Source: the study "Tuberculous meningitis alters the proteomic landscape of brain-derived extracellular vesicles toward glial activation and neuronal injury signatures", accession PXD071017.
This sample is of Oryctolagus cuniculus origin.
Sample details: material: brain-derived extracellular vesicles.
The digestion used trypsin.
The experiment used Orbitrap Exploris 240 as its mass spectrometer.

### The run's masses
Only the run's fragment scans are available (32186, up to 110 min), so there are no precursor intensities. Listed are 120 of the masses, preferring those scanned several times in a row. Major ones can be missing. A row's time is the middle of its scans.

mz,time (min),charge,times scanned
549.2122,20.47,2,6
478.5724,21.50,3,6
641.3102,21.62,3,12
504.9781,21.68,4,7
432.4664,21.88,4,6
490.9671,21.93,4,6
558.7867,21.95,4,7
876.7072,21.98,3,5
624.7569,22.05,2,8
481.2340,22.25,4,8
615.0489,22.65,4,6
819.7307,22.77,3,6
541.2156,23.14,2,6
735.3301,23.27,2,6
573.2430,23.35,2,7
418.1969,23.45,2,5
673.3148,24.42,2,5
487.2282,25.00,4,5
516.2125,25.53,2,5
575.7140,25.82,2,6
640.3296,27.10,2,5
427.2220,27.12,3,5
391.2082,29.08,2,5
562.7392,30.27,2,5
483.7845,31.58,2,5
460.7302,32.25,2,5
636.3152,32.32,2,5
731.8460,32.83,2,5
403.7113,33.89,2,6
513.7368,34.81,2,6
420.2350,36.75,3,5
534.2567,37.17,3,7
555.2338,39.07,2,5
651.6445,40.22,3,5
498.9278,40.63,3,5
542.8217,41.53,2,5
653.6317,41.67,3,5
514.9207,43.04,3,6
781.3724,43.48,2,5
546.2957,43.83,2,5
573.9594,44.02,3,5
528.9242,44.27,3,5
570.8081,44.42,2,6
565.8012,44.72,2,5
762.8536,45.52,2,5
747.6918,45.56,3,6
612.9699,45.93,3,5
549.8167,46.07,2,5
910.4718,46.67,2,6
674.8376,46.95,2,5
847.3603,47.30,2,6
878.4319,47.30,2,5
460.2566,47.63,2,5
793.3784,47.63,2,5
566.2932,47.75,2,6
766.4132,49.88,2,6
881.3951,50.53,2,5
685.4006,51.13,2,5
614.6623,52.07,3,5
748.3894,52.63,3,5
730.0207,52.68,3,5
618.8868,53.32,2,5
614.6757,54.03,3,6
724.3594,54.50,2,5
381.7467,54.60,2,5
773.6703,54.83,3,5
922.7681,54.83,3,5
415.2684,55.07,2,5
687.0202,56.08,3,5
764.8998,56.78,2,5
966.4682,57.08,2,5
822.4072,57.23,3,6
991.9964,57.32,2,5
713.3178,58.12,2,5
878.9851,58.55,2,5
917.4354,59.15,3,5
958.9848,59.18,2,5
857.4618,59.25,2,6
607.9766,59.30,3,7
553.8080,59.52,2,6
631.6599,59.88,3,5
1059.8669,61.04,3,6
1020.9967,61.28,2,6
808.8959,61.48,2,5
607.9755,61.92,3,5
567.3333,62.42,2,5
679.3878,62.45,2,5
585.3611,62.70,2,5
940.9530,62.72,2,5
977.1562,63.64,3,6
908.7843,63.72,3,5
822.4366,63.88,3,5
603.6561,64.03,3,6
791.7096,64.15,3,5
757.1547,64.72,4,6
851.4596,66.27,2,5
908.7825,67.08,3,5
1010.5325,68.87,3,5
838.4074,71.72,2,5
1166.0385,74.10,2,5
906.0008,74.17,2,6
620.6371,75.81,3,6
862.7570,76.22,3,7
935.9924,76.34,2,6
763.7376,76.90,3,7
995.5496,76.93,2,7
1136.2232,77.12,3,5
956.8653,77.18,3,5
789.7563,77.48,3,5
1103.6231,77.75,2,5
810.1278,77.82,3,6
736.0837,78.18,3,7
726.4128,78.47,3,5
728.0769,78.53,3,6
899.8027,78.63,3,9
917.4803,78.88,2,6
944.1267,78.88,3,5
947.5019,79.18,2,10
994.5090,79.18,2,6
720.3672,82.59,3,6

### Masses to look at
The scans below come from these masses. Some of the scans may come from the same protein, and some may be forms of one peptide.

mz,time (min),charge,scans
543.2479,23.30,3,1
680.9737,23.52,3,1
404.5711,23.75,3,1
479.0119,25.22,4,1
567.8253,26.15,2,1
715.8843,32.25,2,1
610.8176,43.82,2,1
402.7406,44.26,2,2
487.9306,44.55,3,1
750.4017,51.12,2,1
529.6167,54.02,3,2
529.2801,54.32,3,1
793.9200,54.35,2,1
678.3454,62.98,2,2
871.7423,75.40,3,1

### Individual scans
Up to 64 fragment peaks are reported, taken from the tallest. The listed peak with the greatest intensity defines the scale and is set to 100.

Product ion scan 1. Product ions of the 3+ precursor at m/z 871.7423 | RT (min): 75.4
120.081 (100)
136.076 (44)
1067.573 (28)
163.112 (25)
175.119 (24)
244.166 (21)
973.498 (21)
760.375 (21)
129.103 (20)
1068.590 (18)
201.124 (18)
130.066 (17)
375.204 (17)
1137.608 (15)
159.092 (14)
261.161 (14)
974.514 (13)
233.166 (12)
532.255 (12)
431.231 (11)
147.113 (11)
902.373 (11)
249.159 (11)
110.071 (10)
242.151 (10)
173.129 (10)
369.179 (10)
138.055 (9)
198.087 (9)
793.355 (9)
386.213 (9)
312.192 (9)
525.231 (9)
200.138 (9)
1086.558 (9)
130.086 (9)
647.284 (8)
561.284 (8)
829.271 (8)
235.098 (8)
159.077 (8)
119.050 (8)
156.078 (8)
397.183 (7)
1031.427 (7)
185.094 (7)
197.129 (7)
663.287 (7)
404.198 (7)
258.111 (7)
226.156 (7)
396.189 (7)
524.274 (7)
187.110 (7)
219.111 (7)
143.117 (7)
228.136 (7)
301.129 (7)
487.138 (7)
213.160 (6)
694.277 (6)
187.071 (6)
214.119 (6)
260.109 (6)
First choice: QEGVATSDNFMQAFLNVLDQC[+57.0215]PK as its M+1 isotope
Match probability: 75%
Could also be: QEGIGTSDNFMQAFLNVLDQC[+57.0215]PK as its M+1 isotope, probability 15%
More than one sequence is compatible with the scan.
Peak assignments (top candidate):
120.081 (100) imm(F)
136.076 (44) ?
1067.573 (28) ?
163.112 (25) ?
175.119 (24) ?
244.166 (21) y2
973.498 (21) ?
760.375 (21) y6
129.103 (20) y1-H2O
1068.590 (18) ?
201.124 (18) ?
130.066 (17) ?
375.204 (17) internal-FLN
1137.608 (15) ?
159.092 (14) ?
261.161 (14) ?
974.514 (13) ?
233.166 (12) ?
532.255 (12) y4
431.231 (11) ?
147.113 (11) y1
902.373 (11) b9
249.159 (11) ?
110.071 (10) ?
242.151 (10) ?
173.129 (10) ?
369.179 (10) ?
138.055 (9) ?
198.087 (9) ?
793.355 (9) ?
386.213 (9) ?
312.192 (9) ?
525.231 (9) ?
200.138 (9) ?
1086.558 (9) y9
130.086 (9) y1-NH3
647.284 (8) y5
561.284 (8) ?
829.271 (8) ?
235.098 (8) ?
159.077 (8) ?
119.050 (8) ?
156.078 (8) ?
397.183 (7) ?
1031.427 (7) ?
185.094 (7) ?
197.129 (7) ?
663.287 (7) ?
404.198 (7) y3
258.111 (7) b2
226.156 (7) y2-H2O
396.189 (7) b4-H2O
524.274 (7) ?
187.110 (7) ?
219.111 (7) ?
143.117 (7) ?
228.136 (7) internal-GVA
301.129 (7) ?
487.138 (7) ?
213.160 (6) ?
694.277 (6) ?
187.071 (6) ?
214.119 (6) ?
260.109 (6) ?

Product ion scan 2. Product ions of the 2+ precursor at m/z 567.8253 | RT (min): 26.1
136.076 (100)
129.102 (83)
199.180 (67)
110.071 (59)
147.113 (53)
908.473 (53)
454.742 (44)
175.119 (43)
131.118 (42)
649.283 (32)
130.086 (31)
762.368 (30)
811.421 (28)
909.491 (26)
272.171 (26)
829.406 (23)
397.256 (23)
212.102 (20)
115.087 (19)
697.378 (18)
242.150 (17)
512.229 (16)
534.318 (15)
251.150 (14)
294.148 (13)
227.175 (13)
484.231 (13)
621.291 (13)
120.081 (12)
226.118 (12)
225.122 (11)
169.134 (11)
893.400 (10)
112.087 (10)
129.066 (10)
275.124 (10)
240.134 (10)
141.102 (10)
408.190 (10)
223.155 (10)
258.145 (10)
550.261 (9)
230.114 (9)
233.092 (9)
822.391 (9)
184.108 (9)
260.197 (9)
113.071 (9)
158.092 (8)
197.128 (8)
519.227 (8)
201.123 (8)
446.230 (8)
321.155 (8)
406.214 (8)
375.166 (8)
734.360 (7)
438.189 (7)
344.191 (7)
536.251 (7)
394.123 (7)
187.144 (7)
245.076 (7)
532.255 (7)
First choice: ILPNYHHLK
Match probability: 99%
Peak assignments:
136.076 (100) imm(Y)
129.102 (83) y1-H2O
199.180 (67) a2
110.071 (59) imm(H)
147.113 (53) y1
908.473 (53) y7
454.742 (44) y7²⁺
175.119 (43) ?
131.118 (42) ?
649.283 (32) internal-PNYHH
130.086 (31) y1-NH3
762.368 (30) internal-PNYHHL
811.421 (28) y6
909.491 (26) ?
272.171 (26) ?
829.406 (23) ?
397.256 (23) y3
212.102 (20) internal-PN
115.087 (19) ?
697.378 (18) y5
242.150 (17) ?
512.229 (16) internal-PNYH
534.318 (15) y4
251.150 (14) internal-HL
294.148 (13) ?
227.175 (13) b2
484.231 (13) ?
621.291 (13) ?
120.081 (12) ?
226.118 (12) ?
225.122 (11) ?
169.134 (11) ?
893.400 (10) ?
112.087 (10) ?
129.066 (10) ?
275.124 (10) internal-HH
240.134 (10) ?
141.102 (10) ?
408.190 (10) ?
223.155 (10) internal-HL-CO
258.145 (10) ?
550.261 (9) ?
230.114 (9) ?
233.092 (9) ?
822.391 (9) ?
184.108 (9) internal-PN-CO
260.197 (9) y2
113.071 (9) ?
158.092 (8) ?
197.128 (8) ?
519.227 (8) ?
201.123 (8) ?
446.230 (8) y7-NH3²⁺
321.155 (8) ?
406.214 (8) y6²⁺
375.166 (8) internal-PNY
734.360 (7) ?
438.189 (7) internal-YHH
344.191 (7) ?
536.251 (7) ?
394.123 (7) ?
187.144 (7) ?
245.076 (7) ?
532.255 (7) ?

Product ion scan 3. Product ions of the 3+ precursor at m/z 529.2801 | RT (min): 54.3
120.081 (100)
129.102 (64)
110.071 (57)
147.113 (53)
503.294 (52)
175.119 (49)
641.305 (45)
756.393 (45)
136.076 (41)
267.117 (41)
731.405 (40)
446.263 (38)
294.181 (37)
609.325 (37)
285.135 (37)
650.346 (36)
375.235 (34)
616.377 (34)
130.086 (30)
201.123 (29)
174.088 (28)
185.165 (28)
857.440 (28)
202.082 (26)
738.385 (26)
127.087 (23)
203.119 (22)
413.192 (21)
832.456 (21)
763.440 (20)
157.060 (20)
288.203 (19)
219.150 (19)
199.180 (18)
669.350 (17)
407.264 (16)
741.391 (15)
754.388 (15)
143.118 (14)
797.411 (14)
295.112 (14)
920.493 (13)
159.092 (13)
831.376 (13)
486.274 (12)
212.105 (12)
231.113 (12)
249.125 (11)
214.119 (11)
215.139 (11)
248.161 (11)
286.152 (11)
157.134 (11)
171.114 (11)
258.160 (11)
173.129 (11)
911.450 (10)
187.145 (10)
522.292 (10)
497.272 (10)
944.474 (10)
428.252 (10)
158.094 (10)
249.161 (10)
First choice: FHQLDITDLQSIR
Match probability: 99%
Peak assignments:
120.081 (100) imm(F)
129.102 (64) ?
110.071 (57) imm(H)
147.113 (53) ?
503.294 (52) y4
175.119 (49) y1
641.305 (45) b5
756.393 (45) ?
136.076 (41) ?
267.117 (41) ?
731.405 (40) y6
446.263 (38) ?
294.181 (37) ?
609.325 (37) ?
285.135 (37) b2
650.346 (36) ?
375.235 (34) y3
616.377 (34) y5
130.086 (30) ?
201.123 (29) ?
174.088 (28) ?
185.165 (28) ?
857.440 (28) ?
202.082 (26) ?
738.385 (26) ?
127.087 (23) ?
203.119 (22) ?
413.192 (21) b3
832.456 (21) y7
763.440 (20) ?
157.060 (20) ?
288.203 (19) y2
219.150 (19) ?
199.180 (18) ?
669.350 (17) ?
407.264 (16) ?
741.391 (15) ?
754.388 (15) b6
143.118 (14) ?
797.411 (14) ?
295.112 (14) ?
920.493 (13) ?
159.092 (13) ?
831.376 (13) ?
486.274 (12) ?
212.105 (12) ?
231.113 (12) ?
249.125 (11) ?
214.119 (11) ?
215.139 (11) ?
248.161 (11) ?
286.152 (11) ?
157.134 (11) ?
171.114 (11) ?
258.160 (11) ?
173.129 (11) ?
911.450 (10) ?
187.145 (10) ?
522.292 (10) ?
497.272 (10) ?
944.474 (10) ?
428.252 (10) ?
158.094 (10) y1-NH3
249.161 (10) ?
Probably mixed in: NSTFSDLFK [z=2] - 147.113 y1 | 202.082 b2 | 294.181 y2 | 407.264 y3 | 522.292 y4 | 609.325 y5 | 756.393 y6 | 857.440 y7 | 944.474 y8

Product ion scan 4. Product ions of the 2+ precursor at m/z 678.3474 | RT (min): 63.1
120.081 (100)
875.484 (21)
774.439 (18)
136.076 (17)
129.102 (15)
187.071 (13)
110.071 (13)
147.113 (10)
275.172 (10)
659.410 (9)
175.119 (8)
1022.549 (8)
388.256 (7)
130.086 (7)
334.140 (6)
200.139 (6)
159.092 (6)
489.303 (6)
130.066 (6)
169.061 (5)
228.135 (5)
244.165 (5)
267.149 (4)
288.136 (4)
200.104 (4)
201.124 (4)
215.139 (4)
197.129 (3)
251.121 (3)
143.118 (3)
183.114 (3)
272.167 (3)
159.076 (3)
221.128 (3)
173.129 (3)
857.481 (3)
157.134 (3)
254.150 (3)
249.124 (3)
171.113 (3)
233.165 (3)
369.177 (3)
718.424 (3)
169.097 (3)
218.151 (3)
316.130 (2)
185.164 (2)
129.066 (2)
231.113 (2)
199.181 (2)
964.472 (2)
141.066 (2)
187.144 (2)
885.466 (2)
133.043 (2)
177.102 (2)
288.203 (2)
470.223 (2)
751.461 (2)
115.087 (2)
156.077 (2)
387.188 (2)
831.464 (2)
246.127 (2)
First choice: DLASSVMIFSTGK
Match probability: 25%
Could also be: KNHEEEISTLR, probability 5%; anything else, probability 70%
More than one sequence is compatible with the scan.
Peak assignments (top candidate):
120.081 (100) imm(F)
875.484 (21) ?
774.439 (18) ?
136.076 (17) ?
129.102 (15) y1-H2O
187.071 (13) ?
110.071 (13) ?
147.113 (10) y1
275.172 (10) ?
659.410 (9) ?
175.119 (8) ?
1022.549 (8) ?
388.256 (7) ?
130.086 (7) y1-NH3
334.140 (6) ?
200.139 (6) ?
159.092 (6) ?
489.303 (6) ?
130.066 (6) ?
169.061 (5) ?
228.135 (5) ?
244.165 (5) ?
267.149 (4) ?
288.136 (4) ?
200.104 (4) ?
201.124 (4) a2
215.139 (4) ?
197.129 (3) ?
251.121 (3) ?
143.118 (3) ?
183.114 (3) ?
272.167 (3) ?
159.076 (3) ?
221.128 (3) ?
173.129 (3) ?
857.481 (3) ?
157.134 (3) ?
254.150 (3) ?
249.124 (3) ?
171.113 (3) ?
233.165 (3) ?
369.177 (3) b4-H2O
718.424 (3) ?
169.097 (3) ?
218.151 (3) ?
316.130 (2) ?
185.164 (2) ?
129.066 (2) ?
231.113 (2) ?
199.181 (2) ?
964.472 (2) b9
141.066 (2) ?
187.144 (2) ?
885.466 (2) ?
133.043 (2) ?
177.102 (2) ?
288.203 (2) ?
470.223 (2) ?
751.461 (2) ?
115.087 (2) ?
156.077 (2) ?
387.188 (2) b4
831.464 (2) ?
246.127 (2) ?

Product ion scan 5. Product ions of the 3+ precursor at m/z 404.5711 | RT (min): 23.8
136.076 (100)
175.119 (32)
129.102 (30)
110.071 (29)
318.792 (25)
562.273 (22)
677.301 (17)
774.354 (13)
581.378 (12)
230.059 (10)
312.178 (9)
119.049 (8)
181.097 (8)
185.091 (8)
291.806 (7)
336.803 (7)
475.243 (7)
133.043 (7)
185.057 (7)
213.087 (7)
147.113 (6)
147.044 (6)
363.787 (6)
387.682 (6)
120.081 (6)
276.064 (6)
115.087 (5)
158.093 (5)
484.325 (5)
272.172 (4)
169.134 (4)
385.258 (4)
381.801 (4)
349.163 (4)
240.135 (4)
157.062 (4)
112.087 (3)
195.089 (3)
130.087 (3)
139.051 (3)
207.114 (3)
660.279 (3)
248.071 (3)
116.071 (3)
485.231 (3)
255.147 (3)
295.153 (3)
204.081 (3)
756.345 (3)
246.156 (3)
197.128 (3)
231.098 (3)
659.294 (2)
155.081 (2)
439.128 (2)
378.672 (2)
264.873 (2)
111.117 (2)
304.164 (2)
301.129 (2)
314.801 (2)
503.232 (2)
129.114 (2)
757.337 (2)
First choice: HGPGPGKPVLPR
Match probability: 99%
Peak assignments:
136.076 (100) ?
175.119 (32) y1
129.102 (30) ?
110.071 (29) imm(H)
318.792 (25) ?
562.273 (22) ?
677.301 (17) ?
774.354 (13) ?
581.378 (12) y5
230.059 (10) ?
312.178 (9) ?
119.049 (8) ?
181.097 (8) ?
185.091 (8) ?
291.806 (7) ?
336.803 (7) ?
475.243 (7) a6
133.043 (7) ?
185.057 (7) ?
213.087 (7) ?
147.113 (6) ?
147.044 (6) ?
363.787 (6) ?
387.682 (6) ?
120.081 (6) ?
276.064 (6) ?
115.087 (5) ?
158.093 (5) y1-NH3
484.325 (5) y4
272.172 (4) y2
169.134 (4) ?
385.258 (4) y3
381.801 (4) ?
349.163 (4) b4
240.135 (4) ?
157.062 (4) ?
112.087 (3) imm(R-NH3)
195.089 (3) b2
130.087 (3) ?
139.051 (3) ?
207.114 (3) ?
660.279 (3) ?
248.071 (3) ?
116.071 (3) ?
485.231 (3) b6-H2O
255.147 (3) y2-NH3
295.153 (3) ?
204.081 (3) ?
756.345 (3) ?
246.156 (3) ?
197.128 (3) ?
231.098 (3) ?
659.294 (2) ?
155.081 (2) ?
439.128 (2) ?
378.672 (2) ?
264.873 (2) ?
111.117 (2) ?
304.164 (2) ?
301.129 (2) ?
314.801 (2) ?
503.232 (2) b6
129.114 (2) imm(R)
757.337 (2) ?

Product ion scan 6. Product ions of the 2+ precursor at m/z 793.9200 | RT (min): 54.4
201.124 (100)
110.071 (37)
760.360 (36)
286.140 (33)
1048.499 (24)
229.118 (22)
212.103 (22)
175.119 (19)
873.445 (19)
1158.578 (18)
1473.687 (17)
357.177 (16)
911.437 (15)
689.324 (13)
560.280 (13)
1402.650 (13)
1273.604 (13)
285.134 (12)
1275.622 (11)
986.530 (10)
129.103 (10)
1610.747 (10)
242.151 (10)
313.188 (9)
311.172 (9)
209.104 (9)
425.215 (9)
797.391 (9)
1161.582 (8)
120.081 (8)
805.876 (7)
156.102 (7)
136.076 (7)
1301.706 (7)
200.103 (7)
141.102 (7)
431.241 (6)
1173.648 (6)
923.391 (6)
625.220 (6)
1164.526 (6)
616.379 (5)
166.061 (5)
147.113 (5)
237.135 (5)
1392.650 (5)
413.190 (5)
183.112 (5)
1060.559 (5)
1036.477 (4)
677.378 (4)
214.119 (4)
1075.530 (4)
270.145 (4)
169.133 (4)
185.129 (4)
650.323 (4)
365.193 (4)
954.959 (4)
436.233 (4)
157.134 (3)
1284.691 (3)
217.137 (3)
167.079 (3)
First choice: FHQLDITDLQSIR as its M+1 isotope
Match probability: 70%
Could also be: anything else, probability 30%
Peak assignments:
201.124 (100) ?
110.071 (37) imm(H)
760.360 (36) ?
286.140 (33) ?
1048.499 (24) ?
229.118 (22) ?
212.103 (22) ?
175.119 (19) y1
873.445 (19) ?
1158.578 (18) ?
1473.687 (17) ?
357.177 (16) ?
911.437 (15) ?
689.324 (13) ?
560.280 (13) ?
1402.650 (13) ?
1273.604 (13) ?
285.134 (12) b2
1275.622 (11) ?
986.530 (10) ?
129.103 (10) ?
1610.747 (10) ?
242.151 (10) ?
313.188 (9) ?
311.172 (9) ?
209.104 (9) ?
425.215 (9) ?
797.391 (9) ?
1161.582 (8) ?
120.081 (8) imm(F)
805.876 (7) ?
156.102 (7) ?
136.076 (7) ?
1301.706 (7) y11
200.103 (7) ?
141.102 (7) ?
431.241 (6) ?
1173.648 (6) y10
923.391 (6) ?
625.220 (6) ?
1164.526 (6) ?
616.379 (5) y5
166.061 (5) ?
147.113 (5) ?
237.135 (5) ?
1392.650 (5) ?
413.190 (5) b3
183.112 (5) ?
1060.559 (5) y9
1036.477 (4) ?
677.378 (4) ?
214.119 (4) ?
1075.530 (4) ?
270.145 (4) ?
169.133 (4) ?
185.129 (4) ?
650.323 (4) ?
365.193 (4) ?
954.959 (4) ?
436.233 (4) ?
157.134 (3) ?
1284.691 (3) y11-NH3
217.137 (3) ?
167.079 (3) ?

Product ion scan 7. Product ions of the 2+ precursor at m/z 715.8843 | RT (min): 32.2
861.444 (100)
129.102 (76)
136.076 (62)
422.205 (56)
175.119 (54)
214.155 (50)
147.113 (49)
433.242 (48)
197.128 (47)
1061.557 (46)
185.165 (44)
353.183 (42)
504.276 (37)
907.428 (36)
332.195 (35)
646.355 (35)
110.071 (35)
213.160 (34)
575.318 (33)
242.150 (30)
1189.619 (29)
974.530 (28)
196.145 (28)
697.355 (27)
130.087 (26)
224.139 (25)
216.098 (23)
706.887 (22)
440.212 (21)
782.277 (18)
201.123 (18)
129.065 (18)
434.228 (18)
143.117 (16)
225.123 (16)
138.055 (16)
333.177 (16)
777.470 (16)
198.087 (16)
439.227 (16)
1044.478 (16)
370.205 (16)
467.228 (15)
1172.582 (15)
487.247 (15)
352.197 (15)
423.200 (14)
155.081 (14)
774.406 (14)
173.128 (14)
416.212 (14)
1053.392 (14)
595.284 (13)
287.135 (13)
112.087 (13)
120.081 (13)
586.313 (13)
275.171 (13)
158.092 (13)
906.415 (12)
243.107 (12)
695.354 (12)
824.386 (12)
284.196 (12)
First choice: QLQSISQAAATGGAK
Match probability: 99%
Peak assignments:
861.444 (100) y10
129.102 (76) y1-H2O
136.076 (62) ?
422.205 (56) ?
175.119 (54) ?
214.155 (50) a2
147.113 (49) y1
433.242 (48) y5
197.128 (47) ?
1061.557 (46) y12
185.165 (44) ?
353.183 (42) b3-NH3
504.276 (37) y6
907.428 (36) ?
332.195 (35) y4
646.355 (35) y8
110.071 (35) ?
213.160 (34) ?
575.318 (33) y7
242.150 (30) b2
1189.619 (29) y13
974.530 (28) y11
196.145 (28) ?
697.355 (27) ?
130.087 (26) y1-NH3
224.139 (25) b2-H2O
216.098 (23) internal-QS
706.887 (22) precursor-H2O²⁺
440.212 (21) b4-NH3
782.277 (18) ?
201.123 (18) y2-NH3
129.065 (18) internal-GA
434.228 (18) ?
143.117 (16) ?
225.123 (16) b2-NH3
138.055 (16) ?
333.177 (16) ?
777.470 (16) ?
198.087 (16) internal-QS-H2O
439.227 (16) b4-H2O
1044.478 (16) ?
370.205 (16) b3
467.228 (15) ?
1172.582 (15) y13-NH3
487.247 (15) y6-NH3
352.197 (15) b3-H2O
423.200 (14) ?
155.081 (14) ?
774.406 (14) y9
173.128 (14) ?
416.212 (14) y5-NH3
1053.392 (14) ?
595.284 (13) ?
287.135 (13) internal-SQA
112.087 (13) ?
120.081 (13) ?
586.313 (13) y13-H2O²⁺
275.171 (13) y3
158.092 (13) ?
906.415 (12) ?
243.107 (12) ?
695.354 (12) ?
824.386 (12) ?
284.196 (12) ?

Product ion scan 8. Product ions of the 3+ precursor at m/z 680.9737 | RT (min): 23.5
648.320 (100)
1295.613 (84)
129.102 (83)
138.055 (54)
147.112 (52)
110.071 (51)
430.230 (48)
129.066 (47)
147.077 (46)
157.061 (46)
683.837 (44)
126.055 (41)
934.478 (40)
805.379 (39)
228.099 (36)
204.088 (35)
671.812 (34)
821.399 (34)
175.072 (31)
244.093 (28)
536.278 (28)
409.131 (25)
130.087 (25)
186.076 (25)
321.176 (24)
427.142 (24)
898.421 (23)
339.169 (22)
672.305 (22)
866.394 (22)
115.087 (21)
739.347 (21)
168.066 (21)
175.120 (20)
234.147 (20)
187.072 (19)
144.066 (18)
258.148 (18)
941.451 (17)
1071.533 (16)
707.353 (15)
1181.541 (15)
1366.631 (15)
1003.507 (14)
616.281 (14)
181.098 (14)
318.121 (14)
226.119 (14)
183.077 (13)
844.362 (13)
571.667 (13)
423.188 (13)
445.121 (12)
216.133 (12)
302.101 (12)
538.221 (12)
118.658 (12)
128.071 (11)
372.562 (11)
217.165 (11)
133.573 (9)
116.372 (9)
First choice: SSAGEDQAPQEERPEPGEK
Match probability: 90%
Peak assignments:
648.320 (100) y11²⁺
1295.613 (84) y11
129.102 (83) y1-H2O
138.055 (54) ?
147.112 (52) y1
110.071 (51) ?
430.230 (48) y4
129.066 (47) ?
147.077 (46) a2
157.061 (46) b2-H2O
683.837 (44) y12²⁺
126.055 (41) ?
934.478 (40) ?
805.379 (39) y14²⁺
228.099 (36) b3-H2O
204.088 (35) ?
671.812 (34) ?
821.399 (34) ?
175.072 (31) b2
244.093 (28) ?
536.278 (28) ?
409.131 (25) ?
130.087 (25) y1-NH3
186.076 (25) ?
321.176 (24) ?
427.142 (24) ?
898.421 (23) y16²⁺
339.169 (22) ?
672.305 (22) ?
866.394 (22) ?
115.087 (21) ?
739.347 (21) y13-NH3²⁺
168.066 (21) ?
175.120 (20) ?
234.147 (20) ?
187.072 (19) ?
144.066 (18) ?
258.148 (18) y2-H2O
941.451 (17) y8
1071.533 (16) ?
707.353 (15) ?
1181.541 (15) y10-NH3
1366.631 (15) ?
1003.507 (14) ?
616.281 (14) ?
181.098 (14) ?
318.121 (14) ?
226.119 (14) ?
183.077 (13) ?
844.362 (13) ?
571.667 (13) ?
423.188 (13) ?
445.121 (12) ?
216.133 (12) ?
302.101 (12) internal-GED
538.221 (12) ?
118.658 (12) ?
128.071 (11) ?
372.562 (11) ?
217.165 (11) ?
133.573 (9) ?
116.372 (9) ?

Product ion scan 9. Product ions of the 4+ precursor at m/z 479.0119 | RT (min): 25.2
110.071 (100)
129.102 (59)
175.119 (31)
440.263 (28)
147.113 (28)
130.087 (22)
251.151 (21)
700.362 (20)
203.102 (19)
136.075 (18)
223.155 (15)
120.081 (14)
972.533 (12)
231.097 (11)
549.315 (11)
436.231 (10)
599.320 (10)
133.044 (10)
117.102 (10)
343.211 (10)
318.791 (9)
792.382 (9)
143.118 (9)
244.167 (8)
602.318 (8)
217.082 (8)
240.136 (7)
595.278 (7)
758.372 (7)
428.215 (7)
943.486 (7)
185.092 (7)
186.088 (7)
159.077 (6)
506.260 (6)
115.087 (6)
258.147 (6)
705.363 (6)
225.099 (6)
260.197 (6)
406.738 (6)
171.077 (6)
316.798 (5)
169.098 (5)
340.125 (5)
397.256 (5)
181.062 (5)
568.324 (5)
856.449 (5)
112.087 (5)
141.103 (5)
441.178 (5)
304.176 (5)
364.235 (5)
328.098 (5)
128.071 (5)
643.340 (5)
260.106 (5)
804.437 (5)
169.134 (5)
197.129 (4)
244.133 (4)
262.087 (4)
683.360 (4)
First choice: HLANLPASHPVAHQPPAR
Match probability: 99%
Peak assignments:
110.071 (100) imm(H)
129.102 (59) ?
175.119 (31) y1
440.263 (28) y4
147.113 (28) ?
130.087 (22) ?
251.151 (21) b2
700.362 (20) ?
203.102 (19) ?
136.075 (18) ?
223.155 (15) a2
120.081 (14) ?
972.533 (12) y9
231.097 (11) ?
549.315 (11) b5
436.231 (10) b4
599.320 (10) ?
133.044 (10) ?
117.102 (10) ?
343.211 (10) y3
318.791 (9) ?
792.382 (9) ?
143.118 (9) ?
244.167 (8) ?
602.318 (8) ?
217.082 (8) ?
240.136 (7) ?
595.278 (7) ?
758.372 (7) ?
428.215 (7) ?
943.486 (7) ?
185.092 (7) ?
186.088 (7) ?
159.077 (6) ?
506.260 (6) ?
115.087 (6) ?
258.147 (6) ?
705.363 (6) ?
225.099 (6) ?
260.197 (6) ?
406.738 (6) ?
171.077 (6) ?
316.798 (5) ?
169.098 (5) ?
340.125 (5) ?
397.256 (5) ?
181.062 (5) ?
568.324 (5) y5
856.449 (5) ?
112.087 (5) imm(R-NH3)
141.103 (5) ?
441.178 (5) ?
304.176 (5) b3-H2O
364.235 (5) ?
328.098 (5) ?
128.071 (5) ?
643.340 (5) ?
260.106 (5) ?
804.437 (5) b8
169.134 (5) ?
197.129 (4) ?
244.133 (4) ?
262.087 (4) ?
683.360 (4) ?

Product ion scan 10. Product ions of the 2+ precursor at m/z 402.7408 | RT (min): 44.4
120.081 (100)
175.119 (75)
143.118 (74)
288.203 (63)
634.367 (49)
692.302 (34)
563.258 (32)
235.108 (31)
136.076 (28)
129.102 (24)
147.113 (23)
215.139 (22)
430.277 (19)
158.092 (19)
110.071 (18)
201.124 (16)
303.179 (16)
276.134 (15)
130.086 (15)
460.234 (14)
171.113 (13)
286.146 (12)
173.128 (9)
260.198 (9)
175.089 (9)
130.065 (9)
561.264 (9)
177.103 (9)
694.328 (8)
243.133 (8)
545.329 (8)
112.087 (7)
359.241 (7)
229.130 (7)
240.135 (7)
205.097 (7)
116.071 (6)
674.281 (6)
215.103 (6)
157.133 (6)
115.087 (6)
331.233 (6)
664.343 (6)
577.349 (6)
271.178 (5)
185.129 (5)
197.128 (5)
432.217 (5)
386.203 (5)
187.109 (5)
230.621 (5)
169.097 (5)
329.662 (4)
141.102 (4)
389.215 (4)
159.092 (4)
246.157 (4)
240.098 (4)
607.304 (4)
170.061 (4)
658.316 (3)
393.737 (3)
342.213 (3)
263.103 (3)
First choice: GIGFAIAR
Match probability: 99%
Peak assignments:
120.081 (100) imm(F)
175.119 (75) y1
143.118 (74) a2
288.203 (63) ?
634.367 (49) y6
692.302 (34) ?
563.258 (32) ?
235.108 (31) ?
136.076 (28) ?
129.102 (24) ?
147.113 (23) ?
215.139 (22) ?
430.277 (19) y4
158.092 (19) y1-NH3
110.071 (18) ?
201.124 (16) ?
303.179 (16) ?
276.134 (15) internal-GFA
130.086 (15) ?
460.234 (14) ?
171.113 (13) b2
286.146 (12) ?
173.128 (9) ?
260.198 (9) ?
175.089 (9) ?
130.065 (9) ?
561.264 (9) ?
177.103 (9) ?
694.328 (8) ?
243.133 (8) ?
545.329 (8) ?
112.087 (7) imm(R-NH3)
359.241 (7) y3
229.130 (7) y2-NH3
240.135 (7) ?
205.097 (7) ?
116.071 (6) ?
674.281 (6) ?
215.103 (6) ?
157.133 (6) ?
115.087 (6) ?
331.233 (6) ?
664.343 (6) ?
577.349 (6) y5
271.178 (5) ?
185.129 (5) ?
197.128 (5) ?
432.217 (5) ?
386.203 (5) ?
187.109 (5) ?
230.621 (5) ?
169.097 (5) ?
329.662 (4) ?
141.102 (4) ?
389.215 (4) ?
159.092 (4) ?
246.157 (4) y2
240.098 (4) ?
607.304 (4) ?
170.061 (4) ?
658.316 (3) ?
393.737 (3) precursor-H2O²⁺
342.213 (3) y3-NH3
263.103 (3) ?

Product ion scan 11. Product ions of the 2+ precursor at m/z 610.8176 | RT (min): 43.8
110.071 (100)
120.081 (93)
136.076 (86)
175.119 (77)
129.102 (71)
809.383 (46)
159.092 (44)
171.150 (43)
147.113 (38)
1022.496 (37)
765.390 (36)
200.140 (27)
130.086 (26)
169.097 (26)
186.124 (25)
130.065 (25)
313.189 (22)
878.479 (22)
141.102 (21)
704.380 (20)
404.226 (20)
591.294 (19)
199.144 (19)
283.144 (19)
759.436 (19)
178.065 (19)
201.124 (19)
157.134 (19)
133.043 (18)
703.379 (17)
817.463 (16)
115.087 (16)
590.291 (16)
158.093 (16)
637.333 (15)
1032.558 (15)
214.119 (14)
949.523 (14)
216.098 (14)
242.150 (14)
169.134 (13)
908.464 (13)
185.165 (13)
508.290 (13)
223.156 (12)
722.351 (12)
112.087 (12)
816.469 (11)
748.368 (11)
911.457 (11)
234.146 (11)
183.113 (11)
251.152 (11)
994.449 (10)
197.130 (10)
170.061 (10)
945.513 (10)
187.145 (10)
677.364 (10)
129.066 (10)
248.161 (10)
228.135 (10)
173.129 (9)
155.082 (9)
First choice: VVNVSSMESLR
Match probability: 99%
Peak assignments:
110.071 (100) ?
120.081 (93) ?
136.076 (86) ?
175.119 (77) y1
129.102 (71) ?
809.383 (46) y7
159.092 (44) ?
171.150 (43) a2
147.113 (38) ?
1022.496 (37) y9
765.390 (36) ?
200.140 (27) ?
130.086 (26) ?
169.097 (26) ?
186.124 (25) ?
130.065 (25) ?
313.189 (22) b3
878.479 (22) ?
141.102 (21) ?
704.380 (20) ?
404.226 (20) ?
591.294 (19) ?
199.144 (19) b2
283.144 (19) ?
759.436 (19) ?
178.065 (19) ?
201.124 (19) ?
157.134 (19) ?
133.043 (18) ?
703.379 (17) ?
817.463 (16) ?
115.087 (16) ?
590.291 (16) ?
158.093 (16) y1-NH3
637.333 (15) ?
1032.558 (15) ?
214.119 (14) ?
949.523 (14) ?
216.098 (14) ?
242.150 (14) ?
169.134 (13) ?
908.464 (13) ?
185.165 (13) ?
508.290 (13) ?
223.156 (12) ?
722.351 (12) y6
112.087 (12) imm(R-NH3)
816.469 (11) ?
748.368 (11) ?
911.457 (11) ?
234.146 (11) ?
183.113 (11) ?
251.152 (11) ?
994.449 (10) ?
197.130 (10) ?
170.061 (10) ?
945.513 (10) ?
187.145 (10) ?
677.364 (10) ?
129.066 (10) ?
248.161 (10) ?
228.135 (10) ?
173.129 (9) ?
155.082 (9) ?

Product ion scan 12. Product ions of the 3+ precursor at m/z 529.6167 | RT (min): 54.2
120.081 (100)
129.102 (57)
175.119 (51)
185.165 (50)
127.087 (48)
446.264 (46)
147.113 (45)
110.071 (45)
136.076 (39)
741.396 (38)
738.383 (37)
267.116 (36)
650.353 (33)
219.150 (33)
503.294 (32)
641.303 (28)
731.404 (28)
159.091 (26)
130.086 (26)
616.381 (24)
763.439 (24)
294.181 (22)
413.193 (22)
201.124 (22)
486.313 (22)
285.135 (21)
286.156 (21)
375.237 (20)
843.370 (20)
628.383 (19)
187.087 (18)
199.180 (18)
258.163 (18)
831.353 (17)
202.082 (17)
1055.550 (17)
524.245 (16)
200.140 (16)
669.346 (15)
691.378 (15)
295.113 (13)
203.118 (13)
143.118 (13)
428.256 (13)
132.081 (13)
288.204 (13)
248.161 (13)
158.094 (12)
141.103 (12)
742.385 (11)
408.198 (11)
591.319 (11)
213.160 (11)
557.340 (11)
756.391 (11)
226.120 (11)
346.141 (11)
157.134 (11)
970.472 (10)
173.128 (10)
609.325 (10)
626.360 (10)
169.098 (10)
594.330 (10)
First choice: FHQLDITDLQSIR as its M+1 isotope
Match probability: 99%
Peak assignments:
120.081 (100) imm(F)
129.102 (57) ?
175.119 (51) y1
185.165 (50) ?
127.087 (48) ?
446.264 (46) ?
147.113 (45) ?
110.071 (45) imm(H)
136.076 (39) ?
741.396 (38) ?
738.383 (37) ?
267.116 (36) ?
650.353 (33) ?
219.150 (33) ?
503.294 (32) y4
641.303 (28) b5
731.404 (28) y6
159.091 (26) ?
130.086 (26) ?
616.381 (24) y5
763.439 (24) ?
294.181 (22) ?
413.193 (22) b3
201.124 (22) ?
486.313 (22) ?
285.135 (21) b2
286.156 (21) ?
375.237 (20) y3
843.370 (20) ?
628.383 (19) ?
187.087 (18) ?
199.180 (18) ?
258.163 (18) ?
831.353 (17) ?
202.082 (17) ?
1055.550 (17) ?
524.245 (16) ?
200.140 (16) ?
669.346 (15) ?
691.378 (15) ?
295.113 (13) ?
203.118 (13) ?
143.118 (13) ?
428.256 (13) ?
132.081 (13) ?
288.204 (13) y2
248.161 (13) ?
158.094 (12) y1-NH3
141.103 (12) ?
742.385 (11) ?
408.198 (11) ?
591.319 (11) ?
213.160 (11) ?
557.340 (11) ?
756.391 (11) ?
226.120 (11) ?
346.141 (11) ?
157.134 (11) ?
970.472 (10) b8
173.128 (10) ?
609.325 (10) ?
626.360 (10) ?
169.098 (10) ?
594.330 (10) ?

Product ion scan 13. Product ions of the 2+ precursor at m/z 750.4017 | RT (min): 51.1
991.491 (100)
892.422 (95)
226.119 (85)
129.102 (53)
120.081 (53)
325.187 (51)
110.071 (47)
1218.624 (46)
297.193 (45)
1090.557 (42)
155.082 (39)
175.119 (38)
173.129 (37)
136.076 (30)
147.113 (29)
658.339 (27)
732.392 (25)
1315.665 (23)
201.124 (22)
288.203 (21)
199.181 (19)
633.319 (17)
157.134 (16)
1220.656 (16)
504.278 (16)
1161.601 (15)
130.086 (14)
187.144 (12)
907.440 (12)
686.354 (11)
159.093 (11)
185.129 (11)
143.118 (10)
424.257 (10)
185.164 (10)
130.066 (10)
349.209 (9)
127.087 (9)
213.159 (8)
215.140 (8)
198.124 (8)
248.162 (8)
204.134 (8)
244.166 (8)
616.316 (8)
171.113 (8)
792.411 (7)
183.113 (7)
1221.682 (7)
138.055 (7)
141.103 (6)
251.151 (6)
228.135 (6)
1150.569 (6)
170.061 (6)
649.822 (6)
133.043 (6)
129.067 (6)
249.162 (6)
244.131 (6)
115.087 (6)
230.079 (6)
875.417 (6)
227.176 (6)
First choice: IAPGAVVC[+57.0215]VESEIR
Match probability: 99%
Peak assignments:
991.491 (100) y8
892.422 (95) y7
226.119 (85) internal-APG
129.102 (53) ?
120.081 (53) ?
325.187 (51) internal-PGAV
110.071 (47) ?
1218.624 (46) y11
297.193 (45) ?
1090.557 (42) y9
155.082 (39) ?
175.119 (38) y1
173.129 (37) ?
136.076 (30) ?
147.113 (29) ?
658.339 (27) y12²⁺
732.392 (25) y6
1315.665 (23) y12
201.124 (22) ?
288.203 (21) y2
199.181 (19) ?
633.319 (17) y5
157.134 (16) a2
1220.656 (16) ?
504.278 (16) y4
1161.601 (15) y10
130.086 (14) ?
187.144 (12) ?
907.440 (12) ?
686.354 (11) ?
159.093 (11) ?
185.129 (11) b2
143.118 (10) ?
424.257 (10) internal-PGAVV
185.164 (10) ?
130.066 (10) ?
349.209 (9) ?
127.087 (9) ?
213.159 (8) ?
215.140 (8) ?
198.124 (8) ?
248.162 (8) ?
204.134 (8) ?
244.166 (8) ?
616.316 (8) ?
171.113 (8) ?
792.411 (7) ?
183.113 (7) ?
1221.682 (7) ?
138.055 (7) ?
141.103 (6) ?
251.151 (6) ?
228.135 (6) internal-GAV
1150.569 (6) ?
170.061 (6) ?
649.822 (6) y12-NH3²⁺
133.043 (6) imm(C(cam))
129.067 (6) ?
249.162 (6) ?
244.131 (6) ?
115.087 (6) ?
230.079 (6) ?
875.417 (6) ?
227.176 (6) ?

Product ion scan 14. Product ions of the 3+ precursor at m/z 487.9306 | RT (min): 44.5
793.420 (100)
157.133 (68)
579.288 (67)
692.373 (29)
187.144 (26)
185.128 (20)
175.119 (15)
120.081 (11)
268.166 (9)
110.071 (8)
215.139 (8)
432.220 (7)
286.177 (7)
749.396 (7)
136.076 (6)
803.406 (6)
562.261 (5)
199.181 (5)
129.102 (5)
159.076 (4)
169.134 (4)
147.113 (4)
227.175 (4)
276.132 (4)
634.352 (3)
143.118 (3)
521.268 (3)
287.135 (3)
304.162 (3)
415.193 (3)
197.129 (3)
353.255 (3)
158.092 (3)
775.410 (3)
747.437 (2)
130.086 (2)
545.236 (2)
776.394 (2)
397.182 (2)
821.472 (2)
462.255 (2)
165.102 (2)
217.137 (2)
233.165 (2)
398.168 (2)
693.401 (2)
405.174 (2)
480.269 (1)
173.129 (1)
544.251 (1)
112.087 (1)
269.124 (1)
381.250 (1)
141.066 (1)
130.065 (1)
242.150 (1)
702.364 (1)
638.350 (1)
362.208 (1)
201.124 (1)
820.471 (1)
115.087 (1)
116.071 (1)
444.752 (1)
First choice: no reliable match

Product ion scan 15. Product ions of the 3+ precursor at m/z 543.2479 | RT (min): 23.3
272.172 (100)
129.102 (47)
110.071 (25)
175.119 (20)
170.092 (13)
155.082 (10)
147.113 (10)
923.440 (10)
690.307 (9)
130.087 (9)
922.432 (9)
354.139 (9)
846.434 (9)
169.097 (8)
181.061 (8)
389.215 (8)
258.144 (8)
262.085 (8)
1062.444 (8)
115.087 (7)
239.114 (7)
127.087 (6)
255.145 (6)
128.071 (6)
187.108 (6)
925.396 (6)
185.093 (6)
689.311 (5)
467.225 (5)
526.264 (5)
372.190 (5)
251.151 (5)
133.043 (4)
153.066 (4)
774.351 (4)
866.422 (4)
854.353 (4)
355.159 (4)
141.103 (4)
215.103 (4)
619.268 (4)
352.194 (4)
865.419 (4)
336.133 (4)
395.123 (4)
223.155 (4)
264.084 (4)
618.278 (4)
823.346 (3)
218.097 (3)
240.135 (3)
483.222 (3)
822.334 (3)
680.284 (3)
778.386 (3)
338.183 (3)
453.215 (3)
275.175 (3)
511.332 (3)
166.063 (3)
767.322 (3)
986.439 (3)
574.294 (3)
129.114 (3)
First choice: VDTHIHASSC[+57.0215]MNQK
Match probability: 99%
Peak assignments:
272.172 (100) ?
129.102 (47) y1-H2O
110.071 (25) imm(H)
175.119 (20) ?
170.092 (13) ?
155.082 (10) ?
147.113 (10) y1
923.440 (10) ?
690.307 (9) ?
130.087 (9) y1-NH3
922.432 (9) ?
354.139 (9) internal-DTH
846.434 (9) ?
169.097 (8) ?
181.061 (8) ?
389.215 (8) y3
258.144 (8) y2-NH3
262.085 (8) ?
1062.444 (8) y9
115.087 (7) ?
239.114 (7) ?
127.087 (6) ?
255.145 (6) ?
128.071 (6) ?
187.108 (6) a2
925.396 (6) y8
185.093 (6) ?
689.311 (5) ?
467.225 (5) internal-DTHI
526.264 (5) ?
372.190 (5) y3-NH3
251.151 (5) ?
133.043 (4) imm(C(cam))
153.066 (4) ?
774.351 (4) ?
866.422 (4) ?
854.353 (4) y7
355.159 (4) ?
141.103 (4) ?
215.103 (4) b2
619.268 (4) ?
352.194 (4) ?
865.419 (4) ?
336.133 (4) internal-DTH-H2O
395.123 (4) ?
223.155 (4) ?
264.084 (4) ?
618.278 (4) ?
823.346 (3) ?
218.097 (3) ?
240.135 (3) ?
483.222 (3) ?
822.334 (3) ?
680.284 (3) y5
778.386 (3) ?
338.183 (3) ?
453.215 (3) b4
275.175 (3) y2
511.332 (3) ?
166.063 (3) ?
767.322 (3) y6
986.439 (3) ?
574.294 (3) ?
129.114 (3) ?

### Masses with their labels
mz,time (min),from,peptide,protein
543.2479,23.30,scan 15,VDTHIHASSC[+57.0215]MNQK,AMPD2
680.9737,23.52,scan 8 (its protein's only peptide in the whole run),SSAGEDQAPQEERPEPGEK,EFL1 (rests on one peptide)
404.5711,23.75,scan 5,HGPGPGKPVLPR,AMER2
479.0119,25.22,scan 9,HLANLPASHPVAHQPPAR,AMER2
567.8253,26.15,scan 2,ILPNYHHLK,DCTN6
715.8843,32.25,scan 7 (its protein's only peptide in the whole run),QLQSISQAAATGGAK,Dynein heavy chain C-terminal domain-containing protein (A0A5F9D6B2) (rests on one peptide)
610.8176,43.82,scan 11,VVNVSSMESLR,a variant or close relative of Carbonyl reductase (NADPH) (G1U2X0)
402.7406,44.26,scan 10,GIGFAIAR,Carbonyl reductase (NADPH) (G1U2X0)
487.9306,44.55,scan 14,no label,-
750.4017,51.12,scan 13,IAPGAVVC[+57.0215]VESEIR,DCTN6
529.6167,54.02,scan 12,FHQLDITDLQSIR as its M+1 isotope,Carbonyl reductase (NADPH) (G1U2X0)
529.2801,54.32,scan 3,FHQLDITDLQSIR,Carbonyl reductase (NADPH) (G1U2X0)
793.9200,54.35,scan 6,FHQLDITDLQSIR as its M+1 isotope (uncertain),"Carbonyl reductase (NADPH) (G1U2X0), if the peptide is right"
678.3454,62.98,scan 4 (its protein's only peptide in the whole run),DLASSVMIFSTGK (only a guess),"CYP1B1, if the peptide is right (rests on one peptide)"
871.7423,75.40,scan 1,QEGVATSDNFMQAFLNVLDQC[+57.0215]PK as its M+1 isotope (uncertain),-

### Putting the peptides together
- Scans 2 and 13: 2 peptides of Dynactin subunit 6 (DCTN6, G1T0C5). These scans cover residues 105-118 and 264-272 of its 284 residues.
- Scans 3, 10, 11 and 12: 3 peptides of Carbonyl reductase (NADPH) (LOC100344949, G1U2X0) or of its close relatives. Scan 6 may belong here too.
- Scans 5 and 9: 2 peptides of APC membrane recruitment protein 2 (AMER2, G1STE5). These scans cover residues 294-305 and 526-543 of its 584 residues.